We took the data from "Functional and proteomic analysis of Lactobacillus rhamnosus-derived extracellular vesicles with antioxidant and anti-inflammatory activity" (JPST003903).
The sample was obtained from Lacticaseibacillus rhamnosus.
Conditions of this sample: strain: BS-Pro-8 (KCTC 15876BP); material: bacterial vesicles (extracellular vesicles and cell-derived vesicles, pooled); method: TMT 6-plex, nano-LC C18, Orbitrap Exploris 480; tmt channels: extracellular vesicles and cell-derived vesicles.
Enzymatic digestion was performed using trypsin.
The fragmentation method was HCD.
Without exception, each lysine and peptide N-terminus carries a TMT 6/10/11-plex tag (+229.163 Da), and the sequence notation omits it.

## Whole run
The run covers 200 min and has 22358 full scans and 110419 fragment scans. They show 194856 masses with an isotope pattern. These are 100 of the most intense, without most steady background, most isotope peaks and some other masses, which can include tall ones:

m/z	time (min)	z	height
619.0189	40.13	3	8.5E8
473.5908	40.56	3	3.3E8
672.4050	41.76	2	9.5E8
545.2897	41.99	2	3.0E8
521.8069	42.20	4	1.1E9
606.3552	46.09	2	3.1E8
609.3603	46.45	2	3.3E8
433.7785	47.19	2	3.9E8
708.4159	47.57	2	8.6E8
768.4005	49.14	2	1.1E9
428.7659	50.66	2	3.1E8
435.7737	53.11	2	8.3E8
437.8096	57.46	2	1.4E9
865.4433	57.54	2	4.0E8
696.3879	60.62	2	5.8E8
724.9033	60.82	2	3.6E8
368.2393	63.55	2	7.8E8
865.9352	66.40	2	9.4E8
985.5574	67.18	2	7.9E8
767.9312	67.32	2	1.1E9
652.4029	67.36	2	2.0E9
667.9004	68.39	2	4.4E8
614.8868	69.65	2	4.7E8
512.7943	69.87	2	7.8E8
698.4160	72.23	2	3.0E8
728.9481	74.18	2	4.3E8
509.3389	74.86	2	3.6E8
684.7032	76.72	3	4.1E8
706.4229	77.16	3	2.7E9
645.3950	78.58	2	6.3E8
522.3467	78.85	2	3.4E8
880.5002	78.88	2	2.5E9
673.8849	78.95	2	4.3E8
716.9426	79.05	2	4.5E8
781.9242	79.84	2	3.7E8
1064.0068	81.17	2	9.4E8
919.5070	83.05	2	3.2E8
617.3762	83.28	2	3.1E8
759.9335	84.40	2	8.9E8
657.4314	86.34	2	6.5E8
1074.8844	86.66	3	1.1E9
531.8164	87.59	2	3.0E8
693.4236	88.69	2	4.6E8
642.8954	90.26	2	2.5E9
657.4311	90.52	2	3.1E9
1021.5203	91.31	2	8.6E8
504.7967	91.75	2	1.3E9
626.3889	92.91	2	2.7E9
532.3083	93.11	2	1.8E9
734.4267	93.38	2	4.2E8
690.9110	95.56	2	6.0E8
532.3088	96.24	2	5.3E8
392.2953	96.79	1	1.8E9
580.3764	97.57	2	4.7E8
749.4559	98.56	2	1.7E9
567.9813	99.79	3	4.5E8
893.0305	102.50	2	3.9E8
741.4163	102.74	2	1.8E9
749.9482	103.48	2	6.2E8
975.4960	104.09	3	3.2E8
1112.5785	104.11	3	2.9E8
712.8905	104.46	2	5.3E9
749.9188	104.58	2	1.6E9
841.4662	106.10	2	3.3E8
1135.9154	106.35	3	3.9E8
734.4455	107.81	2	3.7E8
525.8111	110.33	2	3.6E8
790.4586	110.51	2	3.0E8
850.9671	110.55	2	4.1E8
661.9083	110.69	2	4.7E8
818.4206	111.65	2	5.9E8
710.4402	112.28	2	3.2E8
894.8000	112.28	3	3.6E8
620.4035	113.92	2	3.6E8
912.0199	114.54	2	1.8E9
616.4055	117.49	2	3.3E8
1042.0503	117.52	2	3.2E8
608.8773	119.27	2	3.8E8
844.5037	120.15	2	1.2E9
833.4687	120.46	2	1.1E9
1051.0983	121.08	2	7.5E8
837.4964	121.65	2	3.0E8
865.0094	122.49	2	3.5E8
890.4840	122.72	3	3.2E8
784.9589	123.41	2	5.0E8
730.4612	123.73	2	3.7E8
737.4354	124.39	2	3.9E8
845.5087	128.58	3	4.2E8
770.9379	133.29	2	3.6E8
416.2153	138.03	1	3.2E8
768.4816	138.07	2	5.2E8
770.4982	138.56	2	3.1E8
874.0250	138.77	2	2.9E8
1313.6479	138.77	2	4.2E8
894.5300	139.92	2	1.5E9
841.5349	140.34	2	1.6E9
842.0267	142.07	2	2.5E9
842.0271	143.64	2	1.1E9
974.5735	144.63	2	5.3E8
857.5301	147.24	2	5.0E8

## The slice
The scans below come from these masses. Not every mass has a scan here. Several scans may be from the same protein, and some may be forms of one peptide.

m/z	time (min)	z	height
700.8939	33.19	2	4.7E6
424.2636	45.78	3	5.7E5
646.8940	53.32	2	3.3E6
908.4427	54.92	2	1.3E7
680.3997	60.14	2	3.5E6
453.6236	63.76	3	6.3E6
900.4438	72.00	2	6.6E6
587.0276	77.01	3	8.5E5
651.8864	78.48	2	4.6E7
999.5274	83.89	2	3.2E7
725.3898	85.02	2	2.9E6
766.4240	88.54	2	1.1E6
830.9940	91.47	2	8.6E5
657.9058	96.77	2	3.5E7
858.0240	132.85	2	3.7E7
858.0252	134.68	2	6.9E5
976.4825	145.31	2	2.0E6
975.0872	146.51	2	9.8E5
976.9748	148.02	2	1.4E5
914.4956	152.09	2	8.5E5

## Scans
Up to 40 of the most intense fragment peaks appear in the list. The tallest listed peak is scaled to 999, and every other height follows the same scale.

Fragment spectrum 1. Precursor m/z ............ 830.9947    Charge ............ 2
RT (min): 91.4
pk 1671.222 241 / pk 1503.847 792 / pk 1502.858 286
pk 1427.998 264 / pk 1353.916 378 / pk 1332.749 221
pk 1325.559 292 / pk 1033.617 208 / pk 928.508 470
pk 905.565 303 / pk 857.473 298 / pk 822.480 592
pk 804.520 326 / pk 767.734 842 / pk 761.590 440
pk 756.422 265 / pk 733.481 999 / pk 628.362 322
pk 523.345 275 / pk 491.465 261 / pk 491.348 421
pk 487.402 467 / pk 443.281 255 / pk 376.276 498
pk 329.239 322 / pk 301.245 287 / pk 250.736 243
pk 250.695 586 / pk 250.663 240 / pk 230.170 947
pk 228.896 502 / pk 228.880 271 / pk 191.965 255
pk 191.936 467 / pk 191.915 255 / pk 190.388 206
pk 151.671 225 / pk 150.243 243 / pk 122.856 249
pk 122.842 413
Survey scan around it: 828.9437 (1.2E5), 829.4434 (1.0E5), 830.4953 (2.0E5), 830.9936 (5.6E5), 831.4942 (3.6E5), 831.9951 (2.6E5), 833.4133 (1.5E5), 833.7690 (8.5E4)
Shortlist:
#1 VNGQQTAPLFK (secure, 99%)
From: Glutathione peroxidase (CYJ91_04915, A0A0E3CPV1)
What each peak is: [(733.481, "y4"), (230.170, "cleaved tag"), (822.480, "p-NH3++"), (376.276, "y1"), (928.508, "b7"), (804.520, "y5"), (628.362, "b4"), (329.239, "b1"), (905.565, "y6"), (857.473, "b6"), (301.245, "a1"), (523.345, "y2"), (756.422, "b5"), (443.281, "b2"), (1332.749, "y10"), (1033.617, "y7")]

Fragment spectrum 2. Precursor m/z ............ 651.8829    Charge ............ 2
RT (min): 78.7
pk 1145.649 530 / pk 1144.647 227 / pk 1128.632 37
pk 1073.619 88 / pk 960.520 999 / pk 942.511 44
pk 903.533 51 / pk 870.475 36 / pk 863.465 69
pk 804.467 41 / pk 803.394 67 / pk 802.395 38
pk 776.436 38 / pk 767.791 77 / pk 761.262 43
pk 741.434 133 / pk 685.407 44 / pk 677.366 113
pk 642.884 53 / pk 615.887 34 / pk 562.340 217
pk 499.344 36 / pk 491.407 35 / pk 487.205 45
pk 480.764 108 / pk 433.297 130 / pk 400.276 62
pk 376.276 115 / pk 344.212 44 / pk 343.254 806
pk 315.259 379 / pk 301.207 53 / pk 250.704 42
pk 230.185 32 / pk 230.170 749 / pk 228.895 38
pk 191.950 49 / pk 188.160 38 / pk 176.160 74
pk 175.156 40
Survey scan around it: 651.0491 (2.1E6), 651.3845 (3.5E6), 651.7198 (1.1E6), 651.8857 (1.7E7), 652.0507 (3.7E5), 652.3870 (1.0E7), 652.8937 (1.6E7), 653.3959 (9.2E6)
Shortlist:
#1 LPSVDEGK (probable, 90%)
From: Hsp20/alpha crystallin family protein (BWR10_13740, A0A180B9V3)
What each peak is: [(960.520, "y7"), (343.254, "b1"), (230.170, "cleaved tag"), (315.259, "a1"), (562.340, "y3"), (741.434, "b5"), (433.297, "y2"), (376.276, "y1"), (677.366, "y4"), (480.764, "y7++"), (863.465, "y6"), (642.884, "p-H2O++"), (942.511, "y7-H2O"), (776.436, "y5"), (499.344, "a3"), (870.475, "b6")]

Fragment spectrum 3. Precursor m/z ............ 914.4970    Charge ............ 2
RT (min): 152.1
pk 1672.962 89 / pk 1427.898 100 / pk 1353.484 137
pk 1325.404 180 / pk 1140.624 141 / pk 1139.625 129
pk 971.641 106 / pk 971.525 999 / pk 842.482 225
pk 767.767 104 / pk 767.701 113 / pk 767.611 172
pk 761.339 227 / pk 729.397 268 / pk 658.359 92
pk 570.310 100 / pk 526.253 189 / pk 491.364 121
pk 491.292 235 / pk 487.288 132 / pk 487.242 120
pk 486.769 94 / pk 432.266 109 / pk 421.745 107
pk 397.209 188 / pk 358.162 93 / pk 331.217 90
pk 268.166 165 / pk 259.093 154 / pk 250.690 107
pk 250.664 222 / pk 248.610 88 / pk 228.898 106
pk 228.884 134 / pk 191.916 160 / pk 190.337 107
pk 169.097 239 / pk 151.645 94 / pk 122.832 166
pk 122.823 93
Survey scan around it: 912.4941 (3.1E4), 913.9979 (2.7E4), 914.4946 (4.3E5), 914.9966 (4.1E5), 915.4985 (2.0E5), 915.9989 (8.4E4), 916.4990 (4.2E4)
Shortlist:
#1 TTPEAIEPAVEELLS (secure, 99%)
From: Glutathione peroxidase (CYJ91_04915, A0A0E3CPV1)
What each peak is: [(971.525, "b7"), (729.397, "b5"), (842.482, "b6"), (526.253, "int. PAVEE"), (397.209, "int. EPAV"), (268.166, "int. PAV"), (1140.624, "b9 isotope"), (1139.625, "b9"), (432.266, "b2"), (358.162, "int. VEE"), (658.359, "b4"), (331.217, "b1")]

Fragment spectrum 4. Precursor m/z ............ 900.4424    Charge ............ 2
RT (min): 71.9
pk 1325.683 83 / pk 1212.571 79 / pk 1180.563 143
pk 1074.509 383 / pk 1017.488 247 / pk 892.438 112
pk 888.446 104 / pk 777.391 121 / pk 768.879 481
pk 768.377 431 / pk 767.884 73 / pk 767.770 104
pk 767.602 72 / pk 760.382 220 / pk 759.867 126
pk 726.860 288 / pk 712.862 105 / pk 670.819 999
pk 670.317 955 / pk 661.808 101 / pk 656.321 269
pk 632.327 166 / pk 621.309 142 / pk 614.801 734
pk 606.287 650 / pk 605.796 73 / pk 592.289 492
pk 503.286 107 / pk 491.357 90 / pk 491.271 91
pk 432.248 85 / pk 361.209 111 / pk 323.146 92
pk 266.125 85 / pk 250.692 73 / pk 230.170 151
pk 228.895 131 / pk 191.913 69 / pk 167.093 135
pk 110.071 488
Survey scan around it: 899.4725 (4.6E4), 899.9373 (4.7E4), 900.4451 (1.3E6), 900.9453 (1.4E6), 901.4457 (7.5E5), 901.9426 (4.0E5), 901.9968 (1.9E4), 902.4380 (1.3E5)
Shortlist:
#1 MAAEQQEGHQITID (secure, 99%)
From: Hsp20/alpha crystallin family protein (BWR10_13740, A0A180B9V3)
What each peak is: [(670.819, "b10++ isotope"), (670.317, "b10++"), (606.287, "b9++"), (110.071, "imm. H"), (768.879, "b12-H2O++ isotope"), (768.377, "b12-H2O++"), (1074.509, "b8"), (726.860, "b11++"), (1017.488, "b7"), (760.382, "b5"), (632.327, "b4"), (230.170, "cleaved tag"), (361.209, "b1"), (503.286, "b3"), (888.446, "b6"), (661.808, "b10-NH3++"), (323.146, "int. GHQ"), (432.248, "b2"), (266.125, "int. HQ")]

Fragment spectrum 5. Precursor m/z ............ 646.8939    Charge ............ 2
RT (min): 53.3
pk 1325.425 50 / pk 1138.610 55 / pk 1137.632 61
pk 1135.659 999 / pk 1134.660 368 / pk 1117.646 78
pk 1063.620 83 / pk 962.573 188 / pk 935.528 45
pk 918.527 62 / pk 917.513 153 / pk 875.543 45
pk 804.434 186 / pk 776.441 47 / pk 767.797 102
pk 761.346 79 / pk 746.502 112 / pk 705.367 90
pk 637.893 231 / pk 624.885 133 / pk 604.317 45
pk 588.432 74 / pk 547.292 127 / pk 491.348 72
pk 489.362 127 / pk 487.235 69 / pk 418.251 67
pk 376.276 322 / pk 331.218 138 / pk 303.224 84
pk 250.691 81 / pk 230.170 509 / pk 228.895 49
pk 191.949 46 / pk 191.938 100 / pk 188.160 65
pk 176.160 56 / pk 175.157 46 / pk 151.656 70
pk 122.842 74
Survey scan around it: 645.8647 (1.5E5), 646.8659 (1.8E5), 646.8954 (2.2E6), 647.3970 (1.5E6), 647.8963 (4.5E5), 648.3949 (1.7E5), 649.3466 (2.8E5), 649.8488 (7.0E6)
Shortlist:
#1 TSEGTVIK (secure, 99%)
From: Lipid II isoglutaminyl synthase (glutamine-hydrolyzing) subunit GatD (gatD, A0A2A5L5C1)
What each peak is: [(230.170, "cleaved tag"), (376.276, "y1"), (637.893, "p-H2O++"), (962.573, "y7"), (804.434, "b6"), (917.513, "b7"), (331.218, "b1"), (489.362, "y2"), (547.292, "b3"), (746.502, "y5"), (705.367, "b5"), (303.224, "a1"), (588.432, "y3"), (418.251, "b2"), (776.441, "a6"), (604.317, "b4"), (875.543, "y6")]

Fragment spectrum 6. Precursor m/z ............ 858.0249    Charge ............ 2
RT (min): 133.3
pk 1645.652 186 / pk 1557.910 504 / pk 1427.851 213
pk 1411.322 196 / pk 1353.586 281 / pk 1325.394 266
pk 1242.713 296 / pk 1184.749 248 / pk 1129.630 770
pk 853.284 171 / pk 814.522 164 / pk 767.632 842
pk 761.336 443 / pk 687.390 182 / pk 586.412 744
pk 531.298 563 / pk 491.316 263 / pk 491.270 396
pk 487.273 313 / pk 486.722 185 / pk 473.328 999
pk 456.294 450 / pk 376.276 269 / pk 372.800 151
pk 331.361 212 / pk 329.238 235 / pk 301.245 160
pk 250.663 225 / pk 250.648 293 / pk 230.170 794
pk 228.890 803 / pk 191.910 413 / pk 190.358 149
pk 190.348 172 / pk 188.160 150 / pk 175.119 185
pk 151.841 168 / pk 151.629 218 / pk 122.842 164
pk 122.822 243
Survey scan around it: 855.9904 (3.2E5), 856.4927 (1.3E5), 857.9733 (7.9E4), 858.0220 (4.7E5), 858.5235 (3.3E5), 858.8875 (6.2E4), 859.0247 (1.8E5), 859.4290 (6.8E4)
Shortlist:
#1 VSDGVLTIDLPK (secure, 99%)
From: Hsp20/alpha crystallin family protein (BWR10_13740, A0A180B9V3)
What each peak is: [(473.328, "y2"), (230.170, "cleaved tag"), (1129.630, "b9"), (586.412, "y3"), (531.298, "b3"), (1242.713, "b10"), (376.276, "y1"), (1184.749, "y9"), (329.238, "b1"), (687.390, "b5"), (814.522, "y5"), (301.245, "a1")]

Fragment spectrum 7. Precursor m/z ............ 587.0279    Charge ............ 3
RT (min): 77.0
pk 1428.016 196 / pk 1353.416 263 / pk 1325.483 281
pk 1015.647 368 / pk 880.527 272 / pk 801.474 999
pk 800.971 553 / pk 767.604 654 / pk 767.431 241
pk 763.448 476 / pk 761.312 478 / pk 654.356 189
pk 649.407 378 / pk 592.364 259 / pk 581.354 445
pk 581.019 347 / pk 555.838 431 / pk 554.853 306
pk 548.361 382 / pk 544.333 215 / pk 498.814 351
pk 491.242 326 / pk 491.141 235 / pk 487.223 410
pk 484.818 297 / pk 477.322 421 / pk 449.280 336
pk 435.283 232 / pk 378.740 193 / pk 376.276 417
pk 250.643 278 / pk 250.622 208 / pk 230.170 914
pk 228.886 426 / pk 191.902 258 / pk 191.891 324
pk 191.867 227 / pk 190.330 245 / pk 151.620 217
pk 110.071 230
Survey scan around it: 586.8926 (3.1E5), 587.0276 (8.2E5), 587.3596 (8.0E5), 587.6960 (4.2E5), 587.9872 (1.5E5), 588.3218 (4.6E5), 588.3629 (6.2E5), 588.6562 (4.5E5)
Shortlist:
#1 GRPMLIVNTATK (secure, 99%)
From: Glutathione peroxidase (CYJ91_04915, A0A0E3CPV1)
What each peak is: [(230.170, "cleaved tag"), (763.448, "y5"), (581.354, "p-NH3+++"), (555.838, "b8++"), (477.322, "y2"), (376.276, "y1"), (548.361, "y3"), (649.407, "y4"), (498.814, "b7++"), (581.019, "p-H2O+++"), (449.280, "b6++"), (880.527, "b6-NH3"), (654.356, "b4-NH3")]

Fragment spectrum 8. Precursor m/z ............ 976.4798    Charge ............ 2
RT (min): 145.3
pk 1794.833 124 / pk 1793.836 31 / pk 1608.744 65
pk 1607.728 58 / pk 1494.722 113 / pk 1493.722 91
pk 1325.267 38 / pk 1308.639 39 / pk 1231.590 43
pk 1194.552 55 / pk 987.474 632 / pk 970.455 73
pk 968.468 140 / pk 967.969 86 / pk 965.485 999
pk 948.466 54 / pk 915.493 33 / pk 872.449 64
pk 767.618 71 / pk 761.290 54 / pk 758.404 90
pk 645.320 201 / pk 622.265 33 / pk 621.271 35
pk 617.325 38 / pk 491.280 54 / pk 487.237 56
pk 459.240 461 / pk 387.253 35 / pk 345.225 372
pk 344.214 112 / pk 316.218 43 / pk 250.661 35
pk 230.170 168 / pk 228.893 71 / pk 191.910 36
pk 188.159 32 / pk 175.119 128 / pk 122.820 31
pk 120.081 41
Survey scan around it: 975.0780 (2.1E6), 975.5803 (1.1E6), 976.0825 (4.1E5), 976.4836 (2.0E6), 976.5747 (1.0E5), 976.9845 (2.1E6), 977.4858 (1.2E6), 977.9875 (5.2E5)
Shortlist:
#1 NDWLNDPFFNDLGR (secure, 99%)
From: Hsp20/alpha crystallin family protein (BWR10_13740, A0A180B9V3)
What each peak is: [(965.485, "y8"), (987.474, "b6"), (459.240, "b2"), (345.225, "y3"), (645.320, "b3"), (230.170, "cleaved tag"), (968.468, "p-NH3++ isotope"), (175.119, "y1"), (1494.722, "y12 isotope"), (344.214, "b1"), (1493.722, "y12"), (758.404, "b4"), (967.969, "p-NH3++"), (970.455, "b6-NH3"), (1608.744, "y13"), (872.449, "b5"), (1607.728, "b11"), (1194.552, "y10"), (948.466, "y8-NH3"), (1231.590, "b8"), (316.218, "a1"), (120.081, "imm. F"), (617.325, "a3"), (621.271, "int. PFFND")]

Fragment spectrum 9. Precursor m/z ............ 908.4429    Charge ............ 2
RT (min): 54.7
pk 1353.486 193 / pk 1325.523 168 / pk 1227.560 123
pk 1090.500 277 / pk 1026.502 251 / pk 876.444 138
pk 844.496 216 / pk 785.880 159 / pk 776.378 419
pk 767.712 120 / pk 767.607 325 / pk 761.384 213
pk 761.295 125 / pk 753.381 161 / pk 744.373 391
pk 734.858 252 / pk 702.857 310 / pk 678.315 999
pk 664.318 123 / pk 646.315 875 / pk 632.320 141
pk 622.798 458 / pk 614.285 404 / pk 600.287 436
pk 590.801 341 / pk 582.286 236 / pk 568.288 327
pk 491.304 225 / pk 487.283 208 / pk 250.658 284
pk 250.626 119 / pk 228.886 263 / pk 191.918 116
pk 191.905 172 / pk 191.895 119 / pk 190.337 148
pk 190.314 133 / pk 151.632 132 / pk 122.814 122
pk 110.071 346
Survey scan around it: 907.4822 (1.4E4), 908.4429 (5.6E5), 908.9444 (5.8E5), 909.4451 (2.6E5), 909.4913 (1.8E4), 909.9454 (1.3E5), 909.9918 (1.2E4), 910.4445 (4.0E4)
Against scan 4, the neutral mass is about 16.00 Da heavier. Moved by the same mass, divided by the ion's charge: scan 4's b5 to 776.378, b8 to 1090.500, b9++ to 614.285, b10++ to 678.315, b11++ to 734.858.
Shortlist:
#1 M[Oxidation]AAEQQEGHQITID (probable, 90%)
From: Hsp20/alpha crystallin family protein (BWR10_13740, A0A180B9V3)
What each peak is: [(678.315, "b10++"), (776.378, "b5"), (614.285, "b9++"), (110.071, "imm. H"), (1090.500, "b8"), (734.858, "b11++"), (1026.502, "b8-CH4SO"), (876.444, "p-CH4SO++"), (1227.560, "b9")]

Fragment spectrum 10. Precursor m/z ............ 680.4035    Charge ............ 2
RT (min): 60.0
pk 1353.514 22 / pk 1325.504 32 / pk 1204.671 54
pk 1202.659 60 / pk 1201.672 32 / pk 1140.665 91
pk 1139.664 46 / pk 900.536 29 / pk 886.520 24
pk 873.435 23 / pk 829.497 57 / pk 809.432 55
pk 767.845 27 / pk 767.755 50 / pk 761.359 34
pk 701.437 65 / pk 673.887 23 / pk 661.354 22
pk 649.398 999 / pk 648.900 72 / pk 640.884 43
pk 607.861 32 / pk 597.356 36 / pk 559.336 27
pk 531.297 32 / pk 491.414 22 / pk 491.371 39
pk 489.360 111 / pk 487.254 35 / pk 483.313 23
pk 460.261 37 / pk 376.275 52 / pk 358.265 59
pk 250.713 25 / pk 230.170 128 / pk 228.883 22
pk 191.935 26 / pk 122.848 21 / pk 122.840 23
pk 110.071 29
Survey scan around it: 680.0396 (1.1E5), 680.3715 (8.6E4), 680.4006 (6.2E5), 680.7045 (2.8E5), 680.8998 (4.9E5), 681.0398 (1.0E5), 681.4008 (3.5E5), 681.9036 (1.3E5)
Shortlist:
#1 TEAPGELGK (probable, 85%)
#2 another sequence or form (outside chance, 15%)
From: Glutathione peroxidase (CYJ91_04915, A0A0E3CPV1)
What each peak is: [(230.170, "cleaved tag"), (358.265, "y1-H2O"), (829.497, "y6"), (376.275, "y1"), (460.261, "b2"), (531.297, "b3"), (900.536, "y7")]

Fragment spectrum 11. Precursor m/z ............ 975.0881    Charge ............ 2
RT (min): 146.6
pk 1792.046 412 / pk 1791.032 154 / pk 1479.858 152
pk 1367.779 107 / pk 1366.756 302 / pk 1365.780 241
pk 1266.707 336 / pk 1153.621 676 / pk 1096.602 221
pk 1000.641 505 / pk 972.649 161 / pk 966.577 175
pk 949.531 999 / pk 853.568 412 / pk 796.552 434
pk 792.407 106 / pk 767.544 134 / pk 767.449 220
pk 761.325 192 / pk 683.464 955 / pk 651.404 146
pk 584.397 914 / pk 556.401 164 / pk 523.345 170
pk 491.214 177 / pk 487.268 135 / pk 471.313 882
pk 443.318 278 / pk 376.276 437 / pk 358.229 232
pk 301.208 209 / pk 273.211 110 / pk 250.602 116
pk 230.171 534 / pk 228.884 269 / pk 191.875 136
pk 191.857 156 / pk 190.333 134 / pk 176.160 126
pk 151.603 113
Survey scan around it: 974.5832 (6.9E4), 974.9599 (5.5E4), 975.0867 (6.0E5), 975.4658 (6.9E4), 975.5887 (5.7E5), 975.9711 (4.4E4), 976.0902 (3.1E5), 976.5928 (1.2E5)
Shortlist:
#1 AGLIVLGFPSNQFK (secure, 99%)
From: Glutathione peroxidase (CYJ91_04915, A0A0E3CPV1)
What each peak is: [(949.531, "y6"), (683.464, "b5"), (584.397, "b4"), (471.313, "b3"), (1153.621, "y8"), (230.171, "cleaved tag"), (1000.641, "b8"), (376.276, "y1"), (796.552, "b6"), (853.568, "b7"), (1266.707, "y9"), (443.318, "a3"), (1365.780, "y10"), (358.229, "b2"), (1096.602, "y7"), (301.208, "b1"), (966.577, "p-NH3++"), (523.345, "y2"), (556.401, "a4"), (972.649, "a8"), (651.404, "y3"), (273.211, "a1")]

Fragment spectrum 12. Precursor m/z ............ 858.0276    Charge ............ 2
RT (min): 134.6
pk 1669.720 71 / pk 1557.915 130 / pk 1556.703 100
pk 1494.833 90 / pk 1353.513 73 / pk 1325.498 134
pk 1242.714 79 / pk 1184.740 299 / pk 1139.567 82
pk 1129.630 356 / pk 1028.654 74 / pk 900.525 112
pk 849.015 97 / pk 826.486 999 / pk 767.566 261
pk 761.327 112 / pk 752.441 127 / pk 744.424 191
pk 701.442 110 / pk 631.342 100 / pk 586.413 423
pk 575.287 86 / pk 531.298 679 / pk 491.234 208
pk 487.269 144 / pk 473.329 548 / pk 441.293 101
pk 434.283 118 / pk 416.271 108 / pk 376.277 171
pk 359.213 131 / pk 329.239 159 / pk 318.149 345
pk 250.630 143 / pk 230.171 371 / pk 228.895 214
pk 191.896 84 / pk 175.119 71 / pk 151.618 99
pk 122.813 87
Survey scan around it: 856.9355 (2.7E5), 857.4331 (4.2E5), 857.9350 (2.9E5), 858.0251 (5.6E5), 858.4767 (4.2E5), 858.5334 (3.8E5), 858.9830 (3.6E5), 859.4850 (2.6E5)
Same precursor as scan 6. The peaks in common include that scan's b1, b3, b9, b10, y1, y2, y3 and y9.
Shortlist:
#1 VSDGVLTIDLPK (secure, 99%)
From: Hsp20/alpha crystallin family protein (BWR10_13740, A0A180B9V3)
What each peak is: [(531.298, "b3"), (473.329, "y2"), (586.413, "y3"), (230.171, "cleaved tag"), (1129.630, "b9"), (1184.740, "y9"), (376.277, "y1"), (329.239, "b1"), (701.442, "y4"), (416.271, "b2"), (849.015, "p-H2O++"), (1242.714, "b10"), (1028.654, "y7")]

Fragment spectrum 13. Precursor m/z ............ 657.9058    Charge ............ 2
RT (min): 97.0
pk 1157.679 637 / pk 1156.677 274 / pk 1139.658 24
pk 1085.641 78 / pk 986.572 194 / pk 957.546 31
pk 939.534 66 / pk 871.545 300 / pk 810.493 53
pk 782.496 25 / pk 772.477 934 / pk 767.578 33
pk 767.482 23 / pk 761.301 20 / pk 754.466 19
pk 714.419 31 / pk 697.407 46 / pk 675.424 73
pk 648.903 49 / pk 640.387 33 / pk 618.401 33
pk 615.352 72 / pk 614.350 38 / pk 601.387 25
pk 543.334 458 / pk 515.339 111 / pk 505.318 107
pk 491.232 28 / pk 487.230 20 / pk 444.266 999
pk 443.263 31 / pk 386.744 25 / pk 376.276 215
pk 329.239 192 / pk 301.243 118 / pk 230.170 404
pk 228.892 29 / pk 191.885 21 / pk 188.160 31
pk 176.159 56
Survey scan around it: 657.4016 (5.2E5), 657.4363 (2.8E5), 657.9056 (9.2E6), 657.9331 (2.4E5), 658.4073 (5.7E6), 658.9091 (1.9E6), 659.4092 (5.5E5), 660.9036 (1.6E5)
Shortlist:
#1 VDVPGIEK (secure, 99%)
From: Hsp20/alpha crystallin family protein (BWR10_13740, A0A180B9V3)
What each peak is: [(444.266, "b2"), (772.477, "y5"), (543.334, "b3"), (230.170, "cleaved tag"), (871.545, "y6"), (376.276, "y1"), (986.572, "y7"), (329.239, "b1"), (301.243, "a1"), (515.339, "a3"), (505.318, "y2"), (675.424, "y4"), (939.534, "b7"), (810.493, "b6"), (648.903, "p-H2O++"), (697.407, "b5"), (640.387, "b4"), (618.401, "y3"), (782.496, "a6"), (386.744, "y5++"), (754.466, "y5-H2O")]

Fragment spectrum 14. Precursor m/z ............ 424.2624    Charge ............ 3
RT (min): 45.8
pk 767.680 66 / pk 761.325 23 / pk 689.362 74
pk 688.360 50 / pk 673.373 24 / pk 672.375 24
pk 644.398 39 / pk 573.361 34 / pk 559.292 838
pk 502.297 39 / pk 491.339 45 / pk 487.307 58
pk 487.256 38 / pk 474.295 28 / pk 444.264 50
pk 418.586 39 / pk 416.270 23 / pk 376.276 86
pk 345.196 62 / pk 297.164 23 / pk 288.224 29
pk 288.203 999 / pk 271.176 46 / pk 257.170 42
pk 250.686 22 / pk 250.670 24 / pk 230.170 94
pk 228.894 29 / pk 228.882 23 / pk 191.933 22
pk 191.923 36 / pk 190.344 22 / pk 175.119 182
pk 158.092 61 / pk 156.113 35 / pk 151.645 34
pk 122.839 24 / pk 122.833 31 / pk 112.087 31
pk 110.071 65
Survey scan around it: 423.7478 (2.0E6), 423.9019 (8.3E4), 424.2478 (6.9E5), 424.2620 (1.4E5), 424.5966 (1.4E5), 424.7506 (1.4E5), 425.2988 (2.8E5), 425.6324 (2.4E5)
Shortlist:
#1 MIVANHK (probable, 90%)
From: Lipid II isoglutaminyl synthase (glutamine-hydrolyzing) subunit GatD (gatD, A0A2A5L5C1)
What each peak is: [(230.170, "cleaved tag"), (376.276, "y1"), (110.071, "imm. H"), (257.170, "y2++"), (644.398, "b4"), (418.586, "p-NH3+++"), (573.361, "b3"), (474.295, "b2")]

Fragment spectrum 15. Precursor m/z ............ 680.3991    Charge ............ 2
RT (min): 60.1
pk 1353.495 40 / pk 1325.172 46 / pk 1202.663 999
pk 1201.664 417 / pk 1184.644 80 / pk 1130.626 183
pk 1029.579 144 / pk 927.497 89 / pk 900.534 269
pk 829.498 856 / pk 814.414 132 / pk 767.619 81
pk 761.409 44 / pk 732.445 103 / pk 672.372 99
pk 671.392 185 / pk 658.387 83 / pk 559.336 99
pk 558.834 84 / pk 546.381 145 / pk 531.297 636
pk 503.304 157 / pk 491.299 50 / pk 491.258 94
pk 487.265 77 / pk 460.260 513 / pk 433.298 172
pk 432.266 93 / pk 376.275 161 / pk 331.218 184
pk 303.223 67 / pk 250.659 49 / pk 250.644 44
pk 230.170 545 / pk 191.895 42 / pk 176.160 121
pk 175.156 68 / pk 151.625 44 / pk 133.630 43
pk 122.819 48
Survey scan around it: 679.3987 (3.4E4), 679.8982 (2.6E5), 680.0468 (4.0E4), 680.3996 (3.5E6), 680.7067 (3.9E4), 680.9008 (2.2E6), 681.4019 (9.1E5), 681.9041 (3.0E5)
Same precursor as scan 10 and at about the same time. Shared peaks include that scan's b2, b3, y1, y6 and y7.
Shortlist:
#1 TEAPGELGK (secure, 99%)
From: Glutathione peroxidase (CYJ91_04915, A0A0E3CPV1)
What each peak is: [(829.498, "y6"), (531.297, "b3"), (230.170, "cleaved tag"), (460.260, "b2"), (900.534, "y7"), (671.392, "p-H2O++"), (331.218, "b1"), (433.298, "y2"), (376.275, "y1"), (503.304, "a3"), (546.381, "y3"), (1029.579, "y8"), (814.414, "b6"), (732.445, "y5"), (432.266, "a2"), (927.497, "b7"), (303.223, "a1")]

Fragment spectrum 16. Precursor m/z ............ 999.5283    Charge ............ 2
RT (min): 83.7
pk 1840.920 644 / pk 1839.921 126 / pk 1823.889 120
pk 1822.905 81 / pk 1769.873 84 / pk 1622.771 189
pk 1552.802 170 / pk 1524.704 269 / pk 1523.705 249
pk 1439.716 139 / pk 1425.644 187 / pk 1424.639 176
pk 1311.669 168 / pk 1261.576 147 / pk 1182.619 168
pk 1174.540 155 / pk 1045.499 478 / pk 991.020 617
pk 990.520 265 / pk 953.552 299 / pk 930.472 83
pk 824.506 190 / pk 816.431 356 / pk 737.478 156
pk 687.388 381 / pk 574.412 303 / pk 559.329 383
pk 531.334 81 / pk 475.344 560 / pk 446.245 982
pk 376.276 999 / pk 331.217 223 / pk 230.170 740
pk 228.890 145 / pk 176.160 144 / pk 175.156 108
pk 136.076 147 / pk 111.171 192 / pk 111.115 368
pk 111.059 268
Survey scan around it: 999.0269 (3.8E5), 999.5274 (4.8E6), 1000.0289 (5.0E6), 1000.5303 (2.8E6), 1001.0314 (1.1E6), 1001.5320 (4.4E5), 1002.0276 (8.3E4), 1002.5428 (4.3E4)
Shortlist:
#1 TDIQENDESYVVK (secure, 99%)
From: Hsp20/alpha crystallin family protein (BWR10_13740, A0A180B9V3)
What each peak is: [(376.276, "y1"), (446.245, "b2"), (230.170, "cleaved tag"), (991.020, "p-NH3++"), (475.344, "y2"), (1045.499, "b7"), (559.329, "b3"), (687.388, "b4"), (816.431, "b5"), (574.412, "y3"), (953.552, "y6"), (1524.704, "b11 isotope"), (990.520, "p-H2O++"), (1523.705, "b11"), (331.217, "b1"), (824.506, "y5"), (1622.771, "b12"), (1425.644, "b10 isotope"), (1424.639, "b10"), (1552.802, "y11"), (1311.669, "y9"), (1182.619, "y8"), (737.478, "y4"), (1174.540, "b8"), (136.076, "imm. Y"), (1261.576, "b9"), (1439.716, "y10"), (930.472, "b6"), (531.334, "a3")]

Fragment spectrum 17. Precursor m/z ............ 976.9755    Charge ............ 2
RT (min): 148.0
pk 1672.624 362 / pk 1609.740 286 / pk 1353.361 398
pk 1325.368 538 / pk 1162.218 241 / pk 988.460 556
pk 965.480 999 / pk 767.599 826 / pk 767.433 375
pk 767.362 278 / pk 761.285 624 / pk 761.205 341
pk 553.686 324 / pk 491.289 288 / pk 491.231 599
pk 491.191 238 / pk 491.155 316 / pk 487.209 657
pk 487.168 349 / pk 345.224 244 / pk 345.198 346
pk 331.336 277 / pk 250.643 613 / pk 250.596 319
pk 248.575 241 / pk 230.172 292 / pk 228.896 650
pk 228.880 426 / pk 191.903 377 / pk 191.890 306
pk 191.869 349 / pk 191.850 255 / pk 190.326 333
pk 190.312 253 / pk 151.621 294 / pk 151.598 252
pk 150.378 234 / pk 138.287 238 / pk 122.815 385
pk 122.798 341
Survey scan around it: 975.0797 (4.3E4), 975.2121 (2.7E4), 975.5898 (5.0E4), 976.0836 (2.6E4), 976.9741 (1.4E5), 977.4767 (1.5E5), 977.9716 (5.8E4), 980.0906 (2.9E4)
Shortlist:
#1 N[Deamidated]DWLNDPFFNDLGR (outside chance, 35%)
#2 another sequence or form (favoured, 65%)
From: Hsp20/alpha crystallin family protein (BWR10_13740, A0A180B9V3), if the peptide is right
What each peak is: [(965.480, "y8"), (988.460, "b6"), (345.198, "b1"), (230.172, "cleaved tag"), (345.224, "y3")]

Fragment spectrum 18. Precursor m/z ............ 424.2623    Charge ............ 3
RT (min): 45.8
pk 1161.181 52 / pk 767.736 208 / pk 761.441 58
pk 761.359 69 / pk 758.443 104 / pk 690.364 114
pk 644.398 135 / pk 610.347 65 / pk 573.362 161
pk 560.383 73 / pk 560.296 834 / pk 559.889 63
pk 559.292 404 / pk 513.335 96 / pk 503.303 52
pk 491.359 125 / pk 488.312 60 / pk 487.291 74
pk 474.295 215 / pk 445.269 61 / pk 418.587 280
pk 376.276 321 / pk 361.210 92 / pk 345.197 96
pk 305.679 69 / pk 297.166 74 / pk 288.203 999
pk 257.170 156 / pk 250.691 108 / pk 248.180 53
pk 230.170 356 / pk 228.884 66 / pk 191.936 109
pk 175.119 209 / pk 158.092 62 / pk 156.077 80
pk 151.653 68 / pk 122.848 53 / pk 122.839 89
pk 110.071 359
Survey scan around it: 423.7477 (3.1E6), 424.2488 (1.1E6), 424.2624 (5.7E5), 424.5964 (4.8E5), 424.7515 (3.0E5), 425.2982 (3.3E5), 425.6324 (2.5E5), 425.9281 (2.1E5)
Same precursor as scan 14 and at about the same time. Recurring here: scan 14's b2, b3, b4, y1 and y2++.
Shortlist:
#1 MIVANHK (secure, 99%)
From: Lipid II isoglutaminyl synthase (glutamine-hydrolyzing) subunit GatD (gatD, A0A2A5L5C1)
What each peak is: [(110.071, "imm. H"), (230.170, "cleaved tag"), (376.276, "y1"), (418.587, "p-NH3+++"), (474.295, "b2"), (573.362, "b3"), (257.170, "y2++"), (644.398, "b4"), (758.443, "b5"), (513.335, "y2"), (361.210, "b1"), (305.679, "y3-NH3++"), (610.347, "y3-NH3")]

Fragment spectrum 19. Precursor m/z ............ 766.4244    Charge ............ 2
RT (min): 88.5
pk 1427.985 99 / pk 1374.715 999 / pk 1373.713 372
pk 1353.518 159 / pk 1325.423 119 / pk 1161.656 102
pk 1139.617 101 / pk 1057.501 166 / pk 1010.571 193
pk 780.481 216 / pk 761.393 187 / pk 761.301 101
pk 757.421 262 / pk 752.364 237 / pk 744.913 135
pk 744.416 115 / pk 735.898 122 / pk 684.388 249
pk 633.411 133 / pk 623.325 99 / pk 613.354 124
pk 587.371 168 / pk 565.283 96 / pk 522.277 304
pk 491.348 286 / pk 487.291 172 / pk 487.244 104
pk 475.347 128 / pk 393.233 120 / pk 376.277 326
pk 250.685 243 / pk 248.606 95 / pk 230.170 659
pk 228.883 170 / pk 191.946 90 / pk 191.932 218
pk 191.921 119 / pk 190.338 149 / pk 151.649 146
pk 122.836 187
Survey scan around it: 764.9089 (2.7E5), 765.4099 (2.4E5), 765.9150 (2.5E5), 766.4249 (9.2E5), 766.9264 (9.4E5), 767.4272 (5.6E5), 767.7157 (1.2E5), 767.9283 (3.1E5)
Shortlist:
#1 YETEFGTVK (secure, 99%)
From: Lipid II isoglutaminyl synthase (glutamine-hydrolyzing) subunit GatD (gatD, A0A2A5L5C1)
What each peak is: [(230.170, "cleaved tag"), (376.277, "y1"), (522.277, "b2"), (757.421, "p-H2O++"), (752.364, "b4"), (780.481, "y5"), (1010.571, "y7"), (1057.501, "b7"), (633.411, "y4"), (475.347, "y2"), (393.233, "b1"), (1139.617, "y8"), (623.325, "b3")]

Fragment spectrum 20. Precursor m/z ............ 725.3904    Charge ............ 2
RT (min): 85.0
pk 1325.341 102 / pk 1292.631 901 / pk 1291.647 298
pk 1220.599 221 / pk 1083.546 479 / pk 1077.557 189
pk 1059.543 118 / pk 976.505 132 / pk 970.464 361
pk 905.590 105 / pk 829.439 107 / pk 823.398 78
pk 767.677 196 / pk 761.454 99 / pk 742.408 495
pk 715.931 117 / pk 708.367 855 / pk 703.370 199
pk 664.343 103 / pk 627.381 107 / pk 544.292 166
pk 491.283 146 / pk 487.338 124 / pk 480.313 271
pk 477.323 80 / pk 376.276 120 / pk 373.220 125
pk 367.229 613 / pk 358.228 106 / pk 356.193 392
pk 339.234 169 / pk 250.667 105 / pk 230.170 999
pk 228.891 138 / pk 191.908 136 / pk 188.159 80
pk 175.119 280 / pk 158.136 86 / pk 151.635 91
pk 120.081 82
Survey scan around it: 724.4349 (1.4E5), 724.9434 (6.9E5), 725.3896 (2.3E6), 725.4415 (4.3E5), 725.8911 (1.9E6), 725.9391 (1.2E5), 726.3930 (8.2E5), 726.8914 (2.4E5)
Shortlist:
#1 HIFDSFTPTR (secure, 99%)
From: Hsp20/alpha crystallin family protein (BWR10_13740, A0A180B9V3)
What each peak is: [(230.170, "cleaved tag"), (708.367, "y6"), (367.229, "b1"), (742.408, "b4"), (1083.546, "y9"), (356.193, "y3-NH3"), (970.464, "y8"), (175.119, "y1"), (480.313, "b2"), (1077.557, "b7"), (339.234, "a1"), (976.505, "b6"), (373.220, "y3"), (1059.543, "b7-H2O"), (627.381, "b3"), (829.439, "b5"), (120.081, "imm. F"), (823.398, "y7")]

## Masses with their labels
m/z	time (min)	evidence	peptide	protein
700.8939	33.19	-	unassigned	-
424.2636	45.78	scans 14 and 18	MIVANHK	gatD
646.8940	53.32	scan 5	TSEGTVIK	gatD
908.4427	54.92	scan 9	M[Oxidation]AAEQQEGHQITID	Hsp20/alpha crystallin family protein (A0A180B9V3)
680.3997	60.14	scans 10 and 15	TEAPGELGK	Glutathione peroxidase (A0A0E3CPV1)
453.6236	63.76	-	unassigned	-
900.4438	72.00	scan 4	MAAEQQEGHQITID	Hsp20/alpha crystallin family protein (A0A180B9V3)
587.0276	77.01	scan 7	GRPMLIVNTATK	Glutathione peroxidase (A0A0E3CPV1)
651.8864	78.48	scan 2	LPSVDEGK	Hsp20/alpha crystallin family protein (A0A180B9V3)
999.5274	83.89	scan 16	TDIQENDESYVVK	Hsp20/alpha crystallin family protein (A0A180B9V3)
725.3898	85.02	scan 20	HIFDSFTPTR	Hsp20/alpha crystallin family protein (A0A180B9V3)
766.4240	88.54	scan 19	YETEFGTVK	gatD
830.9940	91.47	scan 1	VNGQQTAPLFK	Glutathione peroxidase (A0A0E3CPV1)
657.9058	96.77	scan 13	VDVPGIEK	Hsp20/alpha crystallin family protein (A0A180B9V3)
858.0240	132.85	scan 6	VSDGVLTIDLPK	Hsp20/alpha crystallin family protein (A0A180B9V3)
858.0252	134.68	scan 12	VSDGVLTIDLPK	Hsp20/alpha crystallin family protein (A0A180B9V3)
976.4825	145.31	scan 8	NDWLNDPFFNDLGR	Hsp20/alpha crystallin family protein (A0A180B9V3)
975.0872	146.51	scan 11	AGLIVLGFPSNQFK	Glutathione peroxidase (A0A0E3CPV1)
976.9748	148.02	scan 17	N[Deamidated]DWLNDPFFNDLGR (only a guess)	Hsp20/alpha crystallin family protein (A0A180B9V3), if the peptide is right
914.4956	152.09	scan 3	TTPEAIEPAVEELLS	Glutathione peroxidase (A0A0E3CPV1)

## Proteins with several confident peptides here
- Scans 1, 3, 7, 10, 11 and 15: 5 peptides of Glutathione peroxidase (CYJ91_04915, A0A0E3CPV1). These scans cover residues 23-34, 54-67, 96-106, 110-118 and 143-157 of its 157 residues.
- Scans 2, 4, 6, 8, 9, 12, 13, 16 and 20: 7 peptides of Hsp20/alpha crystallin family protein (BWR10_13740, A0A180B9V3). These scans cover residues 9-32, 42-62, 109-116 and 121-146 of its 146 residues. Scan 17 may belong here too.
- Scans 5, 14, 18 and 19: 3 peptides of Lipid II isoglutaminyl synthase (glutamine-hydrolyzing) subunit GatD (gatD, A0A2A5L5C1). These scans cover residues 107-114, 137-145 and 210-216 of its 224 residues.